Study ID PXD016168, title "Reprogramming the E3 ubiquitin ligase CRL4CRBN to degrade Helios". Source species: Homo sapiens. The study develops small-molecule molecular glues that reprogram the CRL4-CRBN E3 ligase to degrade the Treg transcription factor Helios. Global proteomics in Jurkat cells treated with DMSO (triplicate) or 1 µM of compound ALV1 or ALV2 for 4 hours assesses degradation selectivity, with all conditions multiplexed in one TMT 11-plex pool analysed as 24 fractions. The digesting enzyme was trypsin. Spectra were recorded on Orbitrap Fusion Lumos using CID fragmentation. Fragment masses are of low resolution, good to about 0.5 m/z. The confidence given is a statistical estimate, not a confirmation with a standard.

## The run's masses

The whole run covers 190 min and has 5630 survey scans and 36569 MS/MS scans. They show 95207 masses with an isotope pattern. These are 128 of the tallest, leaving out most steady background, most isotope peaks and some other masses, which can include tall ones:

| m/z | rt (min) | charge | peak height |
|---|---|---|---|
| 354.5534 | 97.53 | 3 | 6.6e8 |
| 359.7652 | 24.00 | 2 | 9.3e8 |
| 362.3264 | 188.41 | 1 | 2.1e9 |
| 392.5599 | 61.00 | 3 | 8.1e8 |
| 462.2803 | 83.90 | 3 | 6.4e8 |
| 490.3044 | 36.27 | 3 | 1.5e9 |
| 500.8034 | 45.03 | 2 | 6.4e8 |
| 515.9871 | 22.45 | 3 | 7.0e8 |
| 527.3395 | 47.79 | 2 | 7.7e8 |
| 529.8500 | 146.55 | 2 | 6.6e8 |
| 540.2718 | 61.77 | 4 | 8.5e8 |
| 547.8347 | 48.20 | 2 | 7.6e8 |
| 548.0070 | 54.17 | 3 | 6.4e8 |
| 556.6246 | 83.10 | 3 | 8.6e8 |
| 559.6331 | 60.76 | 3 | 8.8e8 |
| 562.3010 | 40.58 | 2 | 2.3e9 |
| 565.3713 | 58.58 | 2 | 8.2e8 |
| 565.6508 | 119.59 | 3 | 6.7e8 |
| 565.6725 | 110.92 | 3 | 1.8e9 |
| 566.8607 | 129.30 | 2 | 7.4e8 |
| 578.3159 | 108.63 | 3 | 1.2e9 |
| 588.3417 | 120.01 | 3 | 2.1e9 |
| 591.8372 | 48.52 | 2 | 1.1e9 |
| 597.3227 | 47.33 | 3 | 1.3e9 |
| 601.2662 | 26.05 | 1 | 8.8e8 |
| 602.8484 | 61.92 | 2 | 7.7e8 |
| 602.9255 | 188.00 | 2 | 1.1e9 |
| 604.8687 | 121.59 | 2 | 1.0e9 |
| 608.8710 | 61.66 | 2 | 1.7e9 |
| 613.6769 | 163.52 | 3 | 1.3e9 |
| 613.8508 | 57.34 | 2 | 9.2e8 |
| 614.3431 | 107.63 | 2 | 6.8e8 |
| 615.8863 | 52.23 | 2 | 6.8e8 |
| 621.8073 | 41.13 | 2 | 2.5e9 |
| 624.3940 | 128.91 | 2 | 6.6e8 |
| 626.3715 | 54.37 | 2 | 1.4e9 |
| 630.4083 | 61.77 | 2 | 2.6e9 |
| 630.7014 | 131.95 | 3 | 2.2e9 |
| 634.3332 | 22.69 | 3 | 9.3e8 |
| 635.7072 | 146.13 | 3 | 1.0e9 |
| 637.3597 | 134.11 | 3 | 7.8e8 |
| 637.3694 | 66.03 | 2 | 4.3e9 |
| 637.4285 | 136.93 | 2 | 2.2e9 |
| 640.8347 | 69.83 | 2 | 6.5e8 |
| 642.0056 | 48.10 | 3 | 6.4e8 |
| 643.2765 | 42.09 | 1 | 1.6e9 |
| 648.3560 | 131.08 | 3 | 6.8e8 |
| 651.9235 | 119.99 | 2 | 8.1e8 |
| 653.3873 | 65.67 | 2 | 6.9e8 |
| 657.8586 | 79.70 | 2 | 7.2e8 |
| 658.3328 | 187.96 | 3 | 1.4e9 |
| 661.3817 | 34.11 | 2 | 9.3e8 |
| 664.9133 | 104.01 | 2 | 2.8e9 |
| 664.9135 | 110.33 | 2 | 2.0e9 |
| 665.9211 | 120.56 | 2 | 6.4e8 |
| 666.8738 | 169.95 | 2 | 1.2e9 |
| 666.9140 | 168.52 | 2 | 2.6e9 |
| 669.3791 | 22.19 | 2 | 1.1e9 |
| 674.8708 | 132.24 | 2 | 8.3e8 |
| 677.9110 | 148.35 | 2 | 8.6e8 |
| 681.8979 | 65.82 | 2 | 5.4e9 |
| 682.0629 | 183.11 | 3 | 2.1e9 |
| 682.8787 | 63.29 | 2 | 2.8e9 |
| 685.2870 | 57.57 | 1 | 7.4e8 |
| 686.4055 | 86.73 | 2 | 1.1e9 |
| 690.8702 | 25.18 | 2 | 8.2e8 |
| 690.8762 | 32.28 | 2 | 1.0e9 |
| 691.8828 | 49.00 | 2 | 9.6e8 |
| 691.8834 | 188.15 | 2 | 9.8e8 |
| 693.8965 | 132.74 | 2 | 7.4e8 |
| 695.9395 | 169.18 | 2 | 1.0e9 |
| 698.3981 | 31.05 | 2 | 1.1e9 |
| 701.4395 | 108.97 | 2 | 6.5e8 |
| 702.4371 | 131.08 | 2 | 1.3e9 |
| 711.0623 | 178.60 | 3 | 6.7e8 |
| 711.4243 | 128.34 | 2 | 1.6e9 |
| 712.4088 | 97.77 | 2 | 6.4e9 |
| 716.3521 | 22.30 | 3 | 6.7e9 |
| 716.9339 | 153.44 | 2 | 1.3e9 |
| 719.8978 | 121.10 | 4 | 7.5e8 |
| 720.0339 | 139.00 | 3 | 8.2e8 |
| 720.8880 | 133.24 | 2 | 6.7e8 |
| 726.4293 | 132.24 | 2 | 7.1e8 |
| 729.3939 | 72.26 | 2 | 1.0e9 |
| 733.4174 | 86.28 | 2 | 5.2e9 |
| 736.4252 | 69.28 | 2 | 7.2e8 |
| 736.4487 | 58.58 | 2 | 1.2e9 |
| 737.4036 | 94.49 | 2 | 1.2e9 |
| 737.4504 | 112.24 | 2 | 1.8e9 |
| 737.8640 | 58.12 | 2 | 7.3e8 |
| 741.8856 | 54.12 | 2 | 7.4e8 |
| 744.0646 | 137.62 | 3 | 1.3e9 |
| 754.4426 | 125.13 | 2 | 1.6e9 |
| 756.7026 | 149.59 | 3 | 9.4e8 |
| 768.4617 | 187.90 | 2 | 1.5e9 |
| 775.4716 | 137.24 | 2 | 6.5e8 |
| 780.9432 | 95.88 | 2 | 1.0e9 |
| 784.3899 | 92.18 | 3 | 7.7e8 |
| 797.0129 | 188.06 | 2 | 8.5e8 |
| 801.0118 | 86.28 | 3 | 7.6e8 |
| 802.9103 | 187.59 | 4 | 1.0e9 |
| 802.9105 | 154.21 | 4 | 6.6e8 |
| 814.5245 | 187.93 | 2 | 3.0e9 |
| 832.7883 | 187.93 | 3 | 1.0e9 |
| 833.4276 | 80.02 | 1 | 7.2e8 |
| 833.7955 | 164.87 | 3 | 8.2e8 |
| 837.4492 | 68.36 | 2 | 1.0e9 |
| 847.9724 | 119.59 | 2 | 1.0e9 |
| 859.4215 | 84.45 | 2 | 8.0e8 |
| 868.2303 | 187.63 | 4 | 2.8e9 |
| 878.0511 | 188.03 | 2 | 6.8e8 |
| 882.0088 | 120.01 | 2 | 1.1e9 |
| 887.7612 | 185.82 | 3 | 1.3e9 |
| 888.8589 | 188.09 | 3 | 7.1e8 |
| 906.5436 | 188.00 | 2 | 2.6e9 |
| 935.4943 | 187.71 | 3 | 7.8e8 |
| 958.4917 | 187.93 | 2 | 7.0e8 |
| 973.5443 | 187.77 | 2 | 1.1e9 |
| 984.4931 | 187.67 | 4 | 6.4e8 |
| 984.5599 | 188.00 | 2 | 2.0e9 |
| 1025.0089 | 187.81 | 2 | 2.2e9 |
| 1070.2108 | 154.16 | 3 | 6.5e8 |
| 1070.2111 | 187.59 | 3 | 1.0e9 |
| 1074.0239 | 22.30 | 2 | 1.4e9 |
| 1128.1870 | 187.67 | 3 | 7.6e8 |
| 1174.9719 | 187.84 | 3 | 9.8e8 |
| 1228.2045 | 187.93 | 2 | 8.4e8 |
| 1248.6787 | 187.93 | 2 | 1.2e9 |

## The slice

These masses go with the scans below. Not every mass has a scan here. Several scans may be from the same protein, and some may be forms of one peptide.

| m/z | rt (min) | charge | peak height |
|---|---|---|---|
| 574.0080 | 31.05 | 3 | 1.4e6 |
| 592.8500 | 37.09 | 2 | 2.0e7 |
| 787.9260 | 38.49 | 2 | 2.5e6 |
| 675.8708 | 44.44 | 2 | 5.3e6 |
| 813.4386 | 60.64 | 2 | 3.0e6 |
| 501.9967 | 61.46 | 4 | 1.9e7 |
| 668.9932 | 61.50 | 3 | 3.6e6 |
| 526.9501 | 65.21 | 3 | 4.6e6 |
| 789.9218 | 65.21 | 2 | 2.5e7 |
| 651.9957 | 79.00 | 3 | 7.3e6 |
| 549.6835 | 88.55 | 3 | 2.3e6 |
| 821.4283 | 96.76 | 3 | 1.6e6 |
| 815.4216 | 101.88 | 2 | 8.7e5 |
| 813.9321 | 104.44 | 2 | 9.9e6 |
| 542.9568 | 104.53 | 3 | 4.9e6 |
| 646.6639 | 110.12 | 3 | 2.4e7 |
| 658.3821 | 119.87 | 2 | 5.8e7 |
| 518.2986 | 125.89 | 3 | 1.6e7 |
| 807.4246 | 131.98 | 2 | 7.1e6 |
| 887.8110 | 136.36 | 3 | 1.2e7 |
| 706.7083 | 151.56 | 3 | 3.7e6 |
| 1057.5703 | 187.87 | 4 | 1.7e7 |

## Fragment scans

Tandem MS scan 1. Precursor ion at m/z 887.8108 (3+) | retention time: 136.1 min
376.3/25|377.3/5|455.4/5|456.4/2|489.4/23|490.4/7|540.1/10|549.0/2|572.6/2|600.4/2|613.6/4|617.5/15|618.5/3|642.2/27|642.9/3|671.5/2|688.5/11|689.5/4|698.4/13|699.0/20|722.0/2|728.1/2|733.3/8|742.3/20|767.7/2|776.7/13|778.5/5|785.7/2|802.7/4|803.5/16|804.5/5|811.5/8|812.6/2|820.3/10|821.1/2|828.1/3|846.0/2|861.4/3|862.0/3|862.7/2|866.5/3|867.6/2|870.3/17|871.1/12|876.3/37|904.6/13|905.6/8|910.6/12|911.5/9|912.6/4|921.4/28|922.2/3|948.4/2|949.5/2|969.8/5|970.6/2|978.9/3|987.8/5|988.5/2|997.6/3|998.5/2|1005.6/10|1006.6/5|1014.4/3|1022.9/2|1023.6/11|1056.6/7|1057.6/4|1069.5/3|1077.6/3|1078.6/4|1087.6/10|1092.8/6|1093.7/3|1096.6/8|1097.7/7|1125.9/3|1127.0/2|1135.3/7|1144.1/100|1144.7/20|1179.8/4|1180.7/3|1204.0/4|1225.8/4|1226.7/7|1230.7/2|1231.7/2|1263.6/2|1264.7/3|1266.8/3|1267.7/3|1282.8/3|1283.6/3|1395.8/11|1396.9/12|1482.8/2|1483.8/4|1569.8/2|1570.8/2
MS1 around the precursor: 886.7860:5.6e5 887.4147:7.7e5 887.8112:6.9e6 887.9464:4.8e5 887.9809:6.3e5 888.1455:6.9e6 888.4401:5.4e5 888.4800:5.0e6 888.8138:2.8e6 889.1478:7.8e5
First choice: [TMT6plex]-PQPC[Carbamidomethyl]VVSVEGLSSSTTDAQLK[TMT6plex] (almost certain)
Fragment annotation:
376.3,y1
377.3,y1 13C
455.4,b2
456.4,b2 13C
489.4,y2
490.4,y2 13C
600.4,y3-NH3
617.5,y3
618.5,y3 13C
642.2,b10²⁺
688.5,y4
698.4,b11²⁺
742.3,b12²⁺
776.7,b13-H2O²⁺
803.5,y5
804.5,y5 13C
811.5,b5
812.6,b5 13C
820.3,b14-H2O²⁺
876.3,y15²⁺
904.6,y6
905.6,y6 13C
910.6,b6
997.6,b7
998.5,b7 13C
1005.6,y7
1006.6,y7 13C
1092.8,y8
1093.7,y8 13C
1096.6,b8
1144.1,b20²⁺
1179.8,y9
1180.7,y9 13C
1225.8,b9
1264.7,b10-H2O
1266.8,y10
1267.7,y10 13C
1282.8,b10
1395.8,b11
1396.9,b11 13C
1482.8,b12
1569.8,b13
1570.8,b13 13C

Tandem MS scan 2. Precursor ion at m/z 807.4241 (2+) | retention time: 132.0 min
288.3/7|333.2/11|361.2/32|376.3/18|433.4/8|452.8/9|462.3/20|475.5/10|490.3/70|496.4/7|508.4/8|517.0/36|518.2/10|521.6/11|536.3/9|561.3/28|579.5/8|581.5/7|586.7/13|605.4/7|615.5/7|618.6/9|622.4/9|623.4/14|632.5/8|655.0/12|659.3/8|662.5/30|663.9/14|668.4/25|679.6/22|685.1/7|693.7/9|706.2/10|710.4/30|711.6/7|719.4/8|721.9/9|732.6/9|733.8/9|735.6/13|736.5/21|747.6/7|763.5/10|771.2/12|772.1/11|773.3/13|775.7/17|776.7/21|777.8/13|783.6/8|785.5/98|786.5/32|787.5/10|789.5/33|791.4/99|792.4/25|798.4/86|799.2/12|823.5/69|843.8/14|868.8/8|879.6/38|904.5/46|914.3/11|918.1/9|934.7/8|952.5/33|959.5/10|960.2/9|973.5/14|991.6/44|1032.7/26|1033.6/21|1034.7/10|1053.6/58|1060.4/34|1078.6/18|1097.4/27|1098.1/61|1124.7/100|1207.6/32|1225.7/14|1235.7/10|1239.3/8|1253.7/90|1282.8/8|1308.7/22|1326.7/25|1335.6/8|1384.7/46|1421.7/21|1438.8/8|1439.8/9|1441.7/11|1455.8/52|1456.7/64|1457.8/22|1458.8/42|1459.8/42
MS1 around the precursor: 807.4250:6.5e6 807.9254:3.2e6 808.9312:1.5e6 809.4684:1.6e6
First choice: [TMT6plex]-MEATELSSFTIR (almost certain)
Fragment annotation:
288.3,y2
333.2,a1
361.2,b1
462.3,a2
490.3,b2
536.3,y4
561.3,b3
605.4,y5-H2O
623.4,y5
662.5,b4
710.4,y6
711.6,y6 13C
763.5,a5
791.4,b5
792.4,b5 13C
798.4,parent-H2O²⁺
823.5,y7
904.5,b6
952.5,y8
973.5,b7-H2O
991.6,b7
1053.6,y9
1078.6,b8
1124.7,y10
1207.6,b9-H2O
1225.7,b9
1235.7,y11-H2O
1253.7,y11
1308.7,b10-H2O
1326.7,b10
1421.7,b11-H2O
1439.8,b11

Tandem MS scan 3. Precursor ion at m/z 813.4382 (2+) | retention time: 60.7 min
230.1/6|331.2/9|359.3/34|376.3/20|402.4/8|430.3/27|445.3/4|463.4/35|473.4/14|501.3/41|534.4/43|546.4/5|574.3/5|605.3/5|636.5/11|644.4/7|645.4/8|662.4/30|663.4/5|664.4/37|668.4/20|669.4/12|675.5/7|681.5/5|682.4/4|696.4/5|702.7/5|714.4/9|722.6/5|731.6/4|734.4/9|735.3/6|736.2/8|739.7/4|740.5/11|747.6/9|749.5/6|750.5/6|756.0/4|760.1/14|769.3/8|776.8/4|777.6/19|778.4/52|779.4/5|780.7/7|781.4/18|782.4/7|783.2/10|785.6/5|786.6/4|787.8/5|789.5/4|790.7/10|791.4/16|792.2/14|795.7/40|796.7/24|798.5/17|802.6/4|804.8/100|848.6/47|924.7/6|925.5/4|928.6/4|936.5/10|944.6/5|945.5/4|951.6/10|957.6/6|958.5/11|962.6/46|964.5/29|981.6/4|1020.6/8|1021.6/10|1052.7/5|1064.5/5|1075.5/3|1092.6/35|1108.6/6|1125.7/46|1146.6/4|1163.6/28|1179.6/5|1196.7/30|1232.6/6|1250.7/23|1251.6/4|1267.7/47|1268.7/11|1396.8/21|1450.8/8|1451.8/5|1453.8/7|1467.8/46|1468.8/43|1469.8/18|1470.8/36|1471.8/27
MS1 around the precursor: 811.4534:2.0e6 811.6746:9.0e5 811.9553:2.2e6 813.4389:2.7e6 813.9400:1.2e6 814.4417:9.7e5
First choice: [TMT6plex]-EAAYNWQASK[TMT6plex] (almost certain)
Fragment annotation:
331.2,a1
359.3,b1
376.3,y1
402.4,a2
430.3,b2
445.3,y2-H2O
463.4,y2
473.4,a3
501.3,b3
534.4,y3
636.5,a4
644.4,y4-H2O
645.4,y4-NH3
662.4,y4
663.4,y4 13C
664.4,b4
778.4,b5
779.4,b5 13C
804.8,parent-H2O²⁺
848.6,y5
936.5,a6
944.6,y6-H2O
962.6,y6
964.5,b6
1075.5,b7-NH3
1092.6,b7
1108.6,y7-NH3
1125.7,y7
1146.6,b8-NH3
1163.6,b8
1179.6,y8-NH3
1196.7,y8
1232.6,b9-H2O
1250.7,b9
1251.6,b9 13C
1267.7,y9
1268.7,y9 13C

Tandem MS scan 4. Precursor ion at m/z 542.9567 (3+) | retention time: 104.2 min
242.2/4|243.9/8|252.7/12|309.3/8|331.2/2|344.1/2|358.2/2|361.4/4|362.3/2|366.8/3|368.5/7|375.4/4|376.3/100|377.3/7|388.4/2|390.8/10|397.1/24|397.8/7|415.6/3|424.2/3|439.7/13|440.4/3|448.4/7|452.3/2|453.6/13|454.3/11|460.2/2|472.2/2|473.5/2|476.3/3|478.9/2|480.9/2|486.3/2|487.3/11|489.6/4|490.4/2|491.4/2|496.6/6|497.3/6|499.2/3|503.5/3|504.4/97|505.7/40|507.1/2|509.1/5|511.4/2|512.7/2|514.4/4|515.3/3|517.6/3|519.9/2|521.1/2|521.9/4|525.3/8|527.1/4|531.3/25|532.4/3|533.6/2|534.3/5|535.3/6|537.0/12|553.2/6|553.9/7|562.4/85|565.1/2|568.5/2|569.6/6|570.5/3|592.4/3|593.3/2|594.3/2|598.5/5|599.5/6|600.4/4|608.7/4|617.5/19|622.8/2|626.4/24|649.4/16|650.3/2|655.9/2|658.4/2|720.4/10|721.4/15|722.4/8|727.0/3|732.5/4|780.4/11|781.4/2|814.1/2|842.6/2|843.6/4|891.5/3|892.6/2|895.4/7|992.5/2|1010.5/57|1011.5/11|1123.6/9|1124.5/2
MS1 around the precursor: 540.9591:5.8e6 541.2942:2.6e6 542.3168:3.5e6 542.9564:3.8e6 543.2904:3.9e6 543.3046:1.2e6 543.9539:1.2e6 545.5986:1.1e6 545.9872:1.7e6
First choice: [TMT6plex]-TGFNMDDLQK[TMT6plex] (almost certain)
Fragment annotation:
252.7,y2²⁺
309.3,y3²⁺
331.2,b1
376.3,y1
377.3,y1 13C
390.8,b5²⁺
424.2,y5²⁺
487.3,y2-NH3
504.4,y2
505.7,b7²⁺
535.3,b3
537.0,parent-H2O³⁺
562.4,b8²⁺
599.5,y3-H2O
617.5,y3
626.4,b9²⁺
649.4,b4
650.3,b4 13C
732.5,y4
780.4,b5
781.4,b5 13C
895.4,b6
1010.5,b7
1011.5,b7 13C
1123.6,b8
1124.5,b8 13C

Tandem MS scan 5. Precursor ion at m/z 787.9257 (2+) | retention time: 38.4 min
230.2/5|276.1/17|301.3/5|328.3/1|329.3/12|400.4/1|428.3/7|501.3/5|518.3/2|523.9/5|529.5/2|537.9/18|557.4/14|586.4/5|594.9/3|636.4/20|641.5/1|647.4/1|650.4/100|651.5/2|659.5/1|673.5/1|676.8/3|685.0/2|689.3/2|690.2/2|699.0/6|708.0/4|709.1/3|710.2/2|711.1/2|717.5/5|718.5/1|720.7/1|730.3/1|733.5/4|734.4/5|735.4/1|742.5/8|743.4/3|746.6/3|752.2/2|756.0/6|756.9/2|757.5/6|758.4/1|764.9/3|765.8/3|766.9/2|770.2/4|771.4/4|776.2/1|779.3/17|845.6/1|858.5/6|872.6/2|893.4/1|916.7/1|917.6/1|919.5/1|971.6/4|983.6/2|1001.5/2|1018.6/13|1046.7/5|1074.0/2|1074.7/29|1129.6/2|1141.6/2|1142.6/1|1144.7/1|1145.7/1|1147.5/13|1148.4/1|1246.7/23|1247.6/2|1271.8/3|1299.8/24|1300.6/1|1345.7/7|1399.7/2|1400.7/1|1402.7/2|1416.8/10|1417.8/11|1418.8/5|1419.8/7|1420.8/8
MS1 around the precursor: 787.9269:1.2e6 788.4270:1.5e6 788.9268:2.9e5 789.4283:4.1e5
First choice: [TMT6plex]-VVEC[Carbamidomethyl]K[TMT6plex]PQPC[Carbamidomethyl] (almost certain)
Fragment annotation:
276.1,y2
301.3,a1
329.3,b1
428.3,b2
501.3,y4
529.5,a3
537.9,b5²⁺
557.4,b3
586.4,b6²⁺
650.4,b7²⁺
699.0,b8²⁺
717.5,b4
718.5,b4 13C
779.3,parent-H2O²⁺
858.5,y5
1018.6,y6
1046.7,a5
1074.7,b5
1147.5,y7
1148.4,y7 13C
1246.7,y8
1247.6,y8 13C
1271.8,a7
1299.8,b7
1300.6,b7 13C

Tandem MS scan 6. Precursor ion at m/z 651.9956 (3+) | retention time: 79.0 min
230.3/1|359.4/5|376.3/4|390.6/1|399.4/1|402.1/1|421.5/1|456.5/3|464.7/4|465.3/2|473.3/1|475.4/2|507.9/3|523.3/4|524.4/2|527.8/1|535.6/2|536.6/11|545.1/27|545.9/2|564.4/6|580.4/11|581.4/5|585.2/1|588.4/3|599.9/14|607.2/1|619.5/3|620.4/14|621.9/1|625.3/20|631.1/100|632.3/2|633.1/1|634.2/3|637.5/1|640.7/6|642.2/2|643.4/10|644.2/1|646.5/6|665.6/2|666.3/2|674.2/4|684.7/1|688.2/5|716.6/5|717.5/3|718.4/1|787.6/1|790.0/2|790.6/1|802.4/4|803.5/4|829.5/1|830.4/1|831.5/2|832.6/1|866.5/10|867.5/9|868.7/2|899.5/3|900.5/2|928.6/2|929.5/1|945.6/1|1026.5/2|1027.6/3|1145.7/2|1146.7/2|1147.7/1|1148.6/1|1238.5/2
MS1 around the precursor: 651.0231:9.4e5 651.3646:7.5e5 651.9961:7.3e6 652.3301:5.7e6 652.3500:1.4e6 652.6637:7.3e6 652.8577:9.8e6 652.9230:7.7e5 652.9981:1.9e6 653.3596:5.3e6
First choice: [TMT6plex]-LFNM[Oxidation]DC[Carbamidomethyl]PNHGFK[TMT6plex] (almost certain)
Fragment annotation:
376.3,y1
464.7,y6²⁺
523.3,y2
536.6,y7-NH3²⁺
545.1,y7²⁺
580.4,y3
581.4,y3 13C
619.5,b8²⁺
716.6,b10²⁺
866.5,b5
928.6,y6
929.5,y6 13C
1026.5,b6

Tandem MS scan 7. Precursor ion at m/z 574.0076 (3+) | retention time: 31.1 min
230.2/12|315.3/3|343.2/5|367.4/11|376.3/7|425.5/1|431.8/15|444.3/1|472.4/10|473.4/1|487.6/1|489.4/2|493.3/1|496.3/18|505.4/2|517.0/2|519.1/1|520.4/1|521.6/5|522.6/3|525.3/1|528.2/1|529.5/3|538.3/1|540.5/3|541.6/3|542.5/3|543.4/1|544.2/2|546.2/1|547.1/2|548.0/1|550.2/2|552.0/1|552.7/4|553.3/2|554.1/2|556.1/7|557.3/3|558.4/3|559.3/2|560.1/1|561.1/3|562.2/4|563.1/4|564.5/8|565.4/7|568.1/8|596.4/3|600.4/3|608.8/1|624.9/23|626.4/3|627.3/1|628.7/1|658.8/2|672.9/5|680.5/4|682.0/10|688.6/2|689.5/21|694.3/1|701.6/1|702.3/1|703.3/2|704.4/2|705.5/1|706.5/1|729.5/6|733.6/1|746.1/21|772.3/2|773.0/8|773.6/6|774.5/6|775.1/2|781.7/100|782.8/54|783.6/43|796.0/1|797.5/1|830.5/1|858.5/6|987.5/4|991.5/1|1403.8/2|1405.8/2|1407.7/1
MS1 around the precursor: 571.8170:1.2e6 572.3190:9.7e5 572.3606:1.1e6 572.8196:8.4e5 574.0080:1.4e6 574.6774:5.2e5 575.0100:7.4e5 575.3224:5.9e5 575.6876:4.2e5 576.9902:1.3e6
First choice: [TMT6plex]-QLEEEEK[TMT6plex]K[TMT6plex] (almost certain)
Fragment annotation:
367.4,y2²⁺
376.3,y1
431.8,y3²⁺
496.3,y4²⁺
561.1,y5²⁺
568.1,parent-H2O³⁺
600.4,b3
682.0,y7²⁺
729.5,b4
858.5,b5
987.5,b6

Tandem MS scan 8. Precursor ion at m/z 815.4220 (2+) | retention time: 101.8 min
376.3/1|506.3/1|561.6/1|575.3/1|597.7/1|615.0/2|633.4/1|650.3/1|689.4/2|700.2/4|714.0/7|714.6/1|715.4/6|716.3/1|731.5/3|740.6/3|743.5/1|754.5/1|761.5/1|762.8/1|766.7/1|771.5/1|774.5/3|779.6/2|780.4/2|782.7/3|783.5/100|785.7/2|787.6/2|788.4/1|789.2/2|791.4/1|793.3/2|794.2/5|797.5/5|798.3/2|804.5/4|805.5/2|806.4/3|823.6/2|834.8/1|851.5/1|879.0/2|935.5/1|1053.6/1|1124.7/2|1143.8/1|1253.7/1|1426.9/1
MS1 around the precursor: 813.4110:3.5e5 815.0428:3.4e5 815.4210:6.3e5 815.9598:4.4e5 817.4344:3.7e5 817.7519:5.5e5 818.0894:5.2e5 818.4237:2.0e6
First choice: [TMT6plex]-M[Oxidation]EATELSSFTIR (highly likely)
Fragment annotation: no assignments

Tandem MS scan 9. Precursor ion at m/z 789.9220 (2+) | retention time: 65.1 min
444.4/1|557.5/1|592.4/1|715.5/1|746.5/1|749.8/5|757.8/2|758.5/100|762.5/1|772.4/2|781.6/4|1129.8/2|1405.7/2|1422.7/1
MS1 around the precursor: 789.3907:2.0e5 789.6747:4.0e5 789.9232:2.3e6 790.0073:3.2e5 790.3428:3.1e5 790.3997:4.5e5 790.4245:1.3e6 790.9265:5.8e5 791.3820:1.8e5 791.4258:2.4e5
First choice: [TMT6plex]-TLLNSQLEM[Oxidation]ER (highly likely)
Fragment annotation:
444.4,b2
557.5,b3
758.5,b5

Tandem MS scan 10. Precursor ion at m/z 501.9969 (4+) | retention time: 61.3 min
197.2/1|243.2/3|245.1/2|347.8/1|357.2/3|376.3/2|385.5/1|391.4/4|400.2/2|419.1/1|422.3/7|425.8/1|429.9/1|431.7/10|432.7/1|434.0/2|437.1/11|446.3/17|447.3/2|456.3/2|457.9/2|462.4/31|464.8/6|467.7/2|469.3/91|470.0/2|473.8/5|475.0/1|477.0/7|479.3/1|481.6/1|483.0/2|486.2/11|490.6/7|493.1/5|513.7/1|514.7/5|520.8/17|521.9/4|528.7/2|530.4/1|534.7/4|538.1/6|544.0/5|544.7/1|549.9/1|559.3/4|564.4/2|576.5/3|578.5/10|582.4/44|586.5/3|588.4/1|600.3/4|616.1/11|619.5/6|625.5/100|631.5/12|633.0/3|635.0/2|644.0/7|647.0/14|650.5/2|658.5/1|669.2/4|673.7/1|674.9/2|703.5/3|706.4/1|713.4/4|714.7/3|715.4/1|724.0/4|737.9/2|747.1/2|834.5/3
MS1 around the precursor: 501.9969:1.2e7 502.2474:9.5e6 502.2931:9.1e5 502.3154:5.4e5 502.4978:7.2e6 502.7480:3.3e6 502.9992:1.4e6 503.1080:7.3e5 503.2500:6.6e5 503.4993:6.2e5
First choice: [TMT6plex]-TDLC[Carbamidomethyl]DHALHISHDEL (almost certain)
Fragment annotation:
243.2,y2-H2O
431.7,b9³⁺
446.3,b2
447.3,b2 13C
469.3,b10³⁺
486.2,b6²⁺
520.8,y13³⁺
559.3,b3
578.5,b8²⁺
582.4,b13³⁺
586.5,y10²⁺
600.3,y5
625.5,b14³⁺
644.0,y11²⁺
647.0,b9²⁺
703.5,b10²⁺
713.4,y6
724.0,y12²⁺
747.1,b11²⁺
834.5,b5

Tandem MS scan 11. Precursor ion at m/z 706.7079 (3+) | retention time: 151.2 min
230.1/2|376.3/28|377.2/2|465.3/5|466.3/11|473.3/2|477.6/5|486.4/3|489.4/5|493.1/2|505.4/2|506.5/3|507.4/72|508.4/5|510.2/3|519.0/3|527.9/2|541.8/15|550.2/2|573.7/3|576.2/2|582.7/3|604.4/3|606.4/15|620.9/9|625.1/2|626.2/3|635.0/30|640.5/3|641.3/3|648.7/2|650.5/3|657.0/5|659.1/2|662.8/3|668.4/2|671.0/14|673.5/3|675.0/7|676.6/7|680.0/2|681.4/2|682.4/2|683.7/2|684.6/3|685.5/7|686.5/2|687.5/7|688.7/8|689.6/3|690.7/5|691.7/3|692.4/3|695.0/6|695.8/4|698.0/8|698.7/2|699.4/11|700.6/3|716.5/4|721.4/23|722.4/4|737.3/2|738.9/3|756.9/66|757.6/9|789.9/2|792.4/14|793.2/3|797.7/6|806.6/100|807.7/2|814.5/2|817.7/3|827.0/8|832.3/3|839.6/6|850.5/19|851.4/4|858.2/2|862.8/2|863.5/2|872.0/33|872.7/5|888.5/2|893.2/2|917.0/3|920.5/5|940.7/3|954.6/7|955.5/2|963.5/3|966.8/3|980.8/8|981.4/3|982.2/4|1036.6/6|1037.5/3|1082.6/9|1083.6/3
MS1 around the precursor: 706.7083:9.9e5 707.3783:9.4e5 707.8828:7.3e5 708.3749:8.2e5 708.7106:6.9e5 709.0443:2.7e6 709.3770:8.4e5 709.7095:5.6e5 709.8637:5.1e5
First choice: [TMT6plex]-HVPLYDQWEDVMK[TMT6plex] (almost certain)
Fragment annotation:
376.3,y1
377.2,y1 13C
466.3,b2
489.4,y2-H2O
507.4,y2
508.4,y2 13C
541.8,b7²⁺
606.4,y3
635.0,b8²⁺
699.4,b9²⁺
721.4,y4
722.4,y4 13C
756.9,b10²⁺
806.6,b11²⁺
827.0,y11²⁺
839.6,b5
850.5,y5
851.4,y5 13C
872.0,b12²⁺
954.6,b6
955.5,b6 13C
1036.6,y6
1037.5,y6 13C
1082.6,b7
1083.6,b7 13C

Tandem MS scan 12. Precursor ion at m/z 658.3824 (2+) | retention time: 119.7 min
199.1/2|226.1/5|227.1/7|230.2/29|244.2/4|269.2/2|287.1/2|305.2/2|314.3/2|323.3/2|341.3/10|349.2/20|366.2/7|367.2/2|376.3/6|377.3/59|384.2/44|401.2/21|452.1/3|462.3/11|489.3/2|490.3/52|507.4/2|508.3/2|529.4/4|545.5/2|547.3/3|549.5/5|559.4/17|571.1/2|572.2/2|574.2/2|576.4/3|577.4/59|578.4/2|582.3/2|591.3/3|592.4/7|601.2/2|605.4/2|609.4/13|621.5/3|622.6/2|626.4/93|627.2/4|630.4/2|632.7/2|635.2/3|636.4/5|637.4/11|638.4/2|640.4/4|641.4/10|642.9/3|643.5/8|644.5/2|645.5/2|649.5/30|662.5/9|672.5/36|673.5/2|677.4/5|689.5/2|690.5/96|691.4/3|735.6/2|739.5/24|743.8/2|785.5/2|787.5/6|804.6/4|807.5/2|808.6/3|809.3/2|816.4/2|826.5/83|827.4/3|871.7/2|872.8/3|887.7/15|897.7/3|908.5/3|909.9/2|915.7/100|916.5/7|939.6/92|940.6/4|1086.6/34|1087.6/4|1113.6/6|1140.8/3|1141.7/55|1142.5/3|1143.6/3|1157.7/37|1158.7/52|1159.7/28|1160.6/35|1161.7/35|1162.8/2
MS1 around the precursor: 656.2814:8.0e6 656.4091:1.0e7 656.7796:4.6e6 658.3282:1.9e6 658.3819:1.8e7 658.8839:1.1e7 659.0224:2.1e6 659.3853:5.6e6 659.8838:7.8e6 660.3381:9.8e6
First choice: [TMT6plex]-FLSLPQPER (almost certain)
Fragment annotation:
349.2,a1
377.3,b1
401.2,y3
462.3,a2
490.3,b2
529.4,y4
549.5,a3
559.4,b3-H2O
577.4,b3
578.4,b3 13C
609.4,y5-NH3
626.4,y5
627.2,y5 13C
649.5,parent-H2O²⁺
662.5,a4
672.5,b4-H2O
673.5,b4-H2O 13C
690.5,b4
691.4,b4 13C
739.5,y6
787.5,b5
808.6,y7-H2O
826.5,y7
827.4,y7 13C
887.7,a6
915.7,b6
916.5,b6 13C
939.6,y8
940.6,y8 13C
1141.7,b8

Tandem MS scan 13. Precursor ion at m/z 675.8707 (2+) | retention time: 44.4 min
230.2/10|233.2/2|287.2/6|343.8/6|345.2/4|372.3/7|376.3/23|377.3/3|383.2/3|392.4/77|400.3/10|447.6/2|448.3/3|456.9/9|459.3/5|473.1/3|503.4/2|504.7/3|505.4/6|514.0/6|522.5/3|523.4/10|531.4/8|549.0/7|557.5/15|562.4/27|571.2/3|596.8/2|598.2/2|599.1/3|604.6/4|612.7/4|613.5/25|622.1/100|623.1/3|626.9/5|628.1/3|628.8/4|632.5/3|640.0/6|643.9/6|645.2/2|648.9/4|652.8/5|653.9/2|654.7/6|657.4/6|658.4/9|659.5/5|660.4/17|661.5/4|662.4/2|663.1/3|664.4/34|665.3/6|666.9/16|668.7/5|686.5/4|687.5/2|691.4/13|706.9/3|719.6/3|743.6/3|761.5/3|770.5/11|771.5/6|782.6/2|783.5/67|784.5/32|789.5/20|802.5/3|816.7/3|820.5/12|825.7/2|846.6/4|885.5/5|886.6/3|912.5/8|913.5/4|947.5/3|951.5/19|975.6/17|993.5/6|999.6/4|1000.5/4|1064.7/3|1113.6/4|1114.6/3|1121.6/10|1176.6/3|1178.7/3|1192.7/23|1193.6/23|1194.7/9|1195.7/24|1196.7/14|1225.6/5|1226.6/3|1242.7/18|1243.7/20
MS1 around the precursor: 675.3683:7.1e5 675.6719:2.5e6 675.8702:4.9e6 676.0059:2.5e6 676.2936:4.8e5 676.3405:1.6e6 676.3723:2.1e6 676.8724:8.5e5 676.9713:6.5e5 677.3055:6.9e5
First choice: [TMT6plex]-GLMEEGEK[TMT6plex] (almost certain)
Fragment annotation:
287.2,b1
372.3,a2
376.3,y1
377.3,y1 13C
400.3,b2
503.4,a3
505.4,y2
531.4,b3
562.4,y3
632.5,a4
660.4,b4
661.5,b4 13C
666.9,parent-H2O²⁺
691.4,y4
761.5,a5
789.5,b5
802.5,y5-H2O
820.5,y5
846.6,b6
947.5,a7
951.5,y6
975.6,b7

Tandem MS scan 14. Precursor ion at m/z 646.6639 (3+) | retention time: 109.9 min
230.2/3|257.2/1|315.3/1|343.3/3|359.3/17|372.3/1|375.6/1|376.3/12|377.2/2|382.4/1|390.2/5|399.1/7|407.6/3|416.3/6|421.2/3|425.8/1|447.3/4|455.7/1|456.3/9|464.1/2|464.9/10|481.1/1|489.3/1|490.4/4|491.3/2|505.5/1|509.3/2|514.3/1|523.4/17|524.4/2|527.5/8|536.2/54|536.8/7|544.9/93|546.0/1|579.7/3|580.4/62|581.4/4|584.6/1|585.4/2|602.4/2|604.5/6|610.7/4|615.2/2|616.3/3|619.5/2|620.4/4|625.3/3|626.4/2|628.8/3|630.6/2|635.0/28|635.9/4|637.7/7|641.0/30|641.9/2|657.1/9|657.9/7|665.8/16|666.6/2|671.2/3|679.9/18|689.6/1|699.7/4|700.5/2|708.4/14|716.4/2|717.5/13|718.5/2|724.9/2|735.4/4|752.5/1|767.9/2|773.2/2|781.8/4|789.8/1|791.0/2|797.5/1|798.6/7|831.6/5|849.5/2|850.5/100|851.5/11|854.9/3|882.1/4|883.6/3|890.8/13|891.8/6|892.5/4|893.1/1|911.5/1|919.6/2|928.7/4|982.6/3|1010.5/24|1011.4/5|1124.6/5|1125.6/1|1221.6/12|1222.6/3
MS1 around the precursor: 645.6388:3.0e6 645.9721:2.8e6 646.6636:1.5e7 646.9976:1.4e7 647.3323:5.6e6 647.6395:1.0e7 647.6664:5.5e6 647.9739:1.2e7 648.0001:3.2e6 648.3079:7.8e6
Relative to scan 6, the neutral mass is about 16.00 Da lighter. Shared peaks include that scan's y1, y2, y3, y6, y6²⁺ and y7²⁺. Shifted by that mass, divided by the ion's charge: scan 6's b5 to 850.5, b6 to 1010.5, b10²⁺ to 708.4.
First choice: [TMT6plex]-LFNMDC[Carbamidomethyl]PNHGFK[TMT6plex] (almost certain)
Fragment annotation:
343.3,b1
359.3,y1-NH3 or y4²⁺
376.3,y1
377.2,y1 13C
416.3,y5²⁺
464.9,y6²⁺
490.4,b2
491.3,b2 13C
523.4,y2
524.4,y2 13C
544.9,y7²⁺
580.4,y3
581.4,y3 13C
604.5,b3
641.0,parent-H2O³⁺
679.9,b9²⁺
708.4,b10²⁺
717.5,y4
718.5,y4 13C
724.9,y10²⁺
735.4,b4
781.8,b11²⁺
798.6,y11²⁺
831.6,y5
850.5,b5
851.5,b5 13C
928.7,y6
1010.5,b6
1011.4,b6 13C
1221.6,b8
1222.6,b8 13C

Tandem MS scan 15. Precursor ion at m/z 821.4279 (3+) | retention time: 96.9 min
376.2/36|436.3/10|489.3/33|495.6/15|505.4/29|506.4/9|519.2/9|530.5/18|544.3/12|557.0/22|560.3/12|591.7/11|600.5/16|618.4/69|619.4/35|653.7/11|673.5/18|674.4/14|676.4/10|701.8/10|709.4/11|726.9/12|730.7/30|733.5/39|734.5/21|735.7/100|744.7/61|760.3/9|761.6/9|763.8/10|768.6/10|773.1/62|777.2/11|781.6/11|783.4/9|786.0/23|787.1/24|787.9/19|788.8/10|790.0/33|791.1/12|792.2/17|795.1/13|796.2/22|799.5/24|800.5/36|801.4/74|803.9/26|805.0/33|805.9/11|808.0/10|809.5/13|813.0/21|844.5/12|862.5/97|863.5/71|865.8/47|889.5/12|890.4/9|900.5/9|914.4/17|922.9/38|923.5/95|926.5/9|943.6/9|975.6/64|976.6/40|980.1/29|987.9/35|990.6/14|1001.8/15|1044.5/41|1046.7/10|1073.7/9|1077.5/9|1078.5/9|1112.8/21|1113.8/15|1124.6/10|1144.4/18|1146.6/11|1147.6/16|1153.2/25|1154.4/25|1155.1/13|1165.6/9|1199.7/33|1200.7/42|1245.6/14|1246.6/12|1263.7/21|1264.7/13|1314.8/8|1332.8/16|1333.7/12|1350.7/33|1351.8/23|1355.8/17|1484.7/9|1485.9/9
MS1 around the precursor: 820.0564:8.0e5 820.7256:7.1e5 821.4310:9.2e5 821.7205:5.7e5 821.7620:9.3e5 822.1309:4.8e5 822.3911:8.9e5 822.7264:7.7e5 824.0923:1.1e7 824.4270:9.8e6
First choice: [TMT6plex]-GSDALSETSSVSHIEDLEK[TMT6plex] (almost certain)
Fragment annotation:
376.2,y1
489.3,b3
505.4,y2
506.4,y2 13C
530.5,b9-H2O²⁺
557.0,y7²⁺
560.3,b4
618.4,y3
619.4,y3 13C
673.5,b5
733.5,y4
734.5,y4 13C
744.7,b13²⁺
801.4,b14²⁺
844.5,y5-H2O
862.5,y5
865.8,b15²⁺
889.5,b7
922.9,b16²⁺
975.6,y6
976.6,y6 13C
987.9,y16²⁺
990.6,b8
1077.5,b9
1112.8,y7
1113.8,y7 13C
1146.6,b10-H2O
1199.7,y8
1263.7,b11
1264.7,b11 13C
1350.7,b12
1351.8,b12 13C

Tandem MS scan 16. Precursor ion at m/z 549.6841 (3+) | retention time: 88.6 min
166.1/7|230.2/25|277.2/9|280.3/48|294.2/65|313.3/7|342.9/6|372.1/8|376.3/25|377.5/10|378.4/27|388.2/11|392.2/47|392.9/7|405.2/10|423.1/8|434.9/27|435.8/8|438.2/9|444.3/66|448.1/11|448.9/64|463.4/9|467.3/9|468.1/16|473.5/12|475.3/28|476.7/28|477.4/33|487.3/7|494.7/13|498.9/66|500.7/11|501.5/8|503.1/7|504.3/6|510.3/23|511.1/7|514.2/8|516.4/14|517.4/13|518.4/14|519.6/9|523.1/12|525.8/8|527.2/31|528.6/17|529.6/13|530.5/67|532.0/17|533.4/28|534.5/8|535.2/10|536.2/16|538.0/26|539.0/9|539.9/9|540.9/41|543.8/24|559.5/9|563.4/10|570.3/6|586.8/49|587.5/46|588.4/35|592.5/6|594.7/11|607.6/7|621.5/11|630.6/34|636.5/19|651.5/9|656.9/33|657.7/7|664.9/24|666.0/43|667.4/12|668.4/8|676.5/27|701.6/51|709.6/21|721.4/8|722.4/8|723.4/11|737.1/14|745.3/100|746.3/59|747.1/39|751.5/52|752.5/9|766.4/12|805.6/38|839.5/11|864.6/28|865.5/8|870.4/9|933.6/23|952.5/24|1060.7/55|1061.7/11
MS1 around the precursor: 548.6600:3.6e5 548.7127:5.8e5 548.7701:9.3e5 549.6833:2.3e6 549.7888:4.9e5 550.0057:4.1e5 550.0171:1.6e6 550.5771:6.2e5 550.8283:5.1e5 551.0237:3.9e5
First choice: [TMT6plex]-K[TMT6plex]PVIYLSAAAR (almost certain)
Fragment annotation:
294.2,b1²⁺ or y6²⁺
342.9,b2²⁺
376.3,y7²⁺
388.2,y4
448.9,b4²⁺
475.3,y5
530.5,b5²⁺
543.8,parent-H2O³⁺
559.5,a1
570.3,y6-H2O
586.8,b6²⁺
587.5,b1
630.6,b7²⁺
666.0,b8²⁺
701.6,b9²⁺
737.1,b10²⁺
751.5,y7
752.5,y7 13C
864.6,y8
865.5,y8 13C
1060.7,y10
1061.7,y10 13C

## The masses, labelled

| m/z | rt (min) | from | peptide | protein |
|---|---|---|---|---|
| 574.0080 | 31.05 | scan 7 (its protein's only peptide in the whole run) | [TMT6plex]-QLEEEEK[TMT6plex]K[TMT6plex] | MPHOSPH6 (rests on one peptide) |
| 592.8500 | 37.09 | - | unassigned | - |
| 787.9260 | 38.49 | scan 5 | [TMT6plex]-VVEC[Carbamidomethyl]K[TMT6plex]PQPC[Carbamidomethyl] | RBM33 |
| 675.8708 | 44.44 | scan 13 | [TMT6plex]-GLMEEGEK[TMT6plex] | TMF1 |
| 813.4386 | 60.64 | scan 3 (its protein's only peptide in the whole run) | [TMT6plex]-EAAYNWQASK[TMT6plex] | BTBD2 (rests on one peptide) |
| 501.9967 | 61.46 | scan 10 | [TMT6plex]-TDLC[Carbamidomethyl]DHALHISHDEL | CNPY2 |
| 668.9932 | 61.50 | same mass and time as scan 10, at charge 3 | [TMT6plex]-TDLC[Carbamidomethyl]DHALHISHDEL | CNPY2 |
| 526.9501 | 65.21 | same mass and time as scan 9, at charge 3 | [TMT6plex]-TLLNSQLEM[Oxidation]ER | TMF1 |
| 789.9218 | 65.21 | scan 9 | [TMT6plex]-TLLNSQLEM[Oxidation]ER | TMF1 |
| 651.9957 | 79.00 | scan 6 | [TMT6plex]-LFNM[Oxidation]DC[Carbamidomethyl]PNHGFK[TMT6plex] | L3MBTL2 |
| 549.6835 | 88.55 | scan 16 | [TMT6plex]-K[TMT6plex]PVIYLSAAAR | PDXDC1 (or a close relative) |
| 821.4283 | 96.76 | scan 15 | [TMT6plex]-GSDALSETSSVSHIEDLEK[TMT6plex] | PDXDC1 |
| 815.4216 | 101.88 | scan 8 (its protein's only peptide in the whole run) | [TMT6plex]-M[Oxidation]EATELSSFTIR | PVRIG (rests on one peptide) |
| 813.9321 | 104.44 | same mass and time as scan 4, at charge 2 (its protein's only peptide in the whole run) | [TMT6plex]-TGFNMDDLQK[TMT6plex] | MON2 (rests on one peptide) |
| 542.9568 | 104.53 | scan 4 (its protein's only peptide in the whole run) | [TMT6plex]-TGFNMDDLQK[TMT6plex] | MON2 (rests on one peptide) |
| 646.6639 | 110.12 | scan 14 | [TMT6plex]-LFNMDC[Carbamidomethyl]PNHGFK[TMT6plex] | L3MBTL2 |
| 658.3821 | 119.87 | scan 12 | [TMT6plex]-FLSLPQPER | SATB1 |
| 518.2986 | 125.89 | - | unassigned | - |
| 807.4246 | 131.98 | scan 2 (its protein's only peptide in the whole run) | [TMT6plex]-MEATELSSFTIR | PVRIG (rests on one peptide) |
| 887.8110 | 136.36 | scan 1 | [TMT6plex]-PQPC[Carbamidomethyl]VVSVEGLSSSTTDAQLK[TMT6plex] | RBM33 |
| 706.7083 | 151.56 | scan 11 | [TMT6plex]-HVPLYDQWEDVMK[TMT6plex] | L3MBTL2 |
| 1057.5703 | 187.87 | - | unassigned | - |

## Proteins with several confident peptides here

- Scans 1 and 5: 2 peptides of RNA-binding protein 33 (RBM33, Q96EV2). These scans cover residues 1090-1115 of its 1170 residues.
- Scans 6, 11 and 14: 2 peptides of Lethal(3)malignant brain tumor-like protein 2 (L3MBTL2, Q969R5). These scans cover residues 200-212 and 526-537 of its 705 residues.
- Scans 9 and 13: 2 peptides of TATA element modulatory factor (TMF1, P82094). These scans cover residues 557-564 and 889-899 of its 1093 residues.
- Scans 15 and 16: 2 peptides of Pyridoxal-dependent decarboxylase domain-containing protein 1 (PDXDC1, Q6P996). These scans cover residues 173-183 and 713-731 of its 788 residues. 1 of the peptides could also come from a close relative.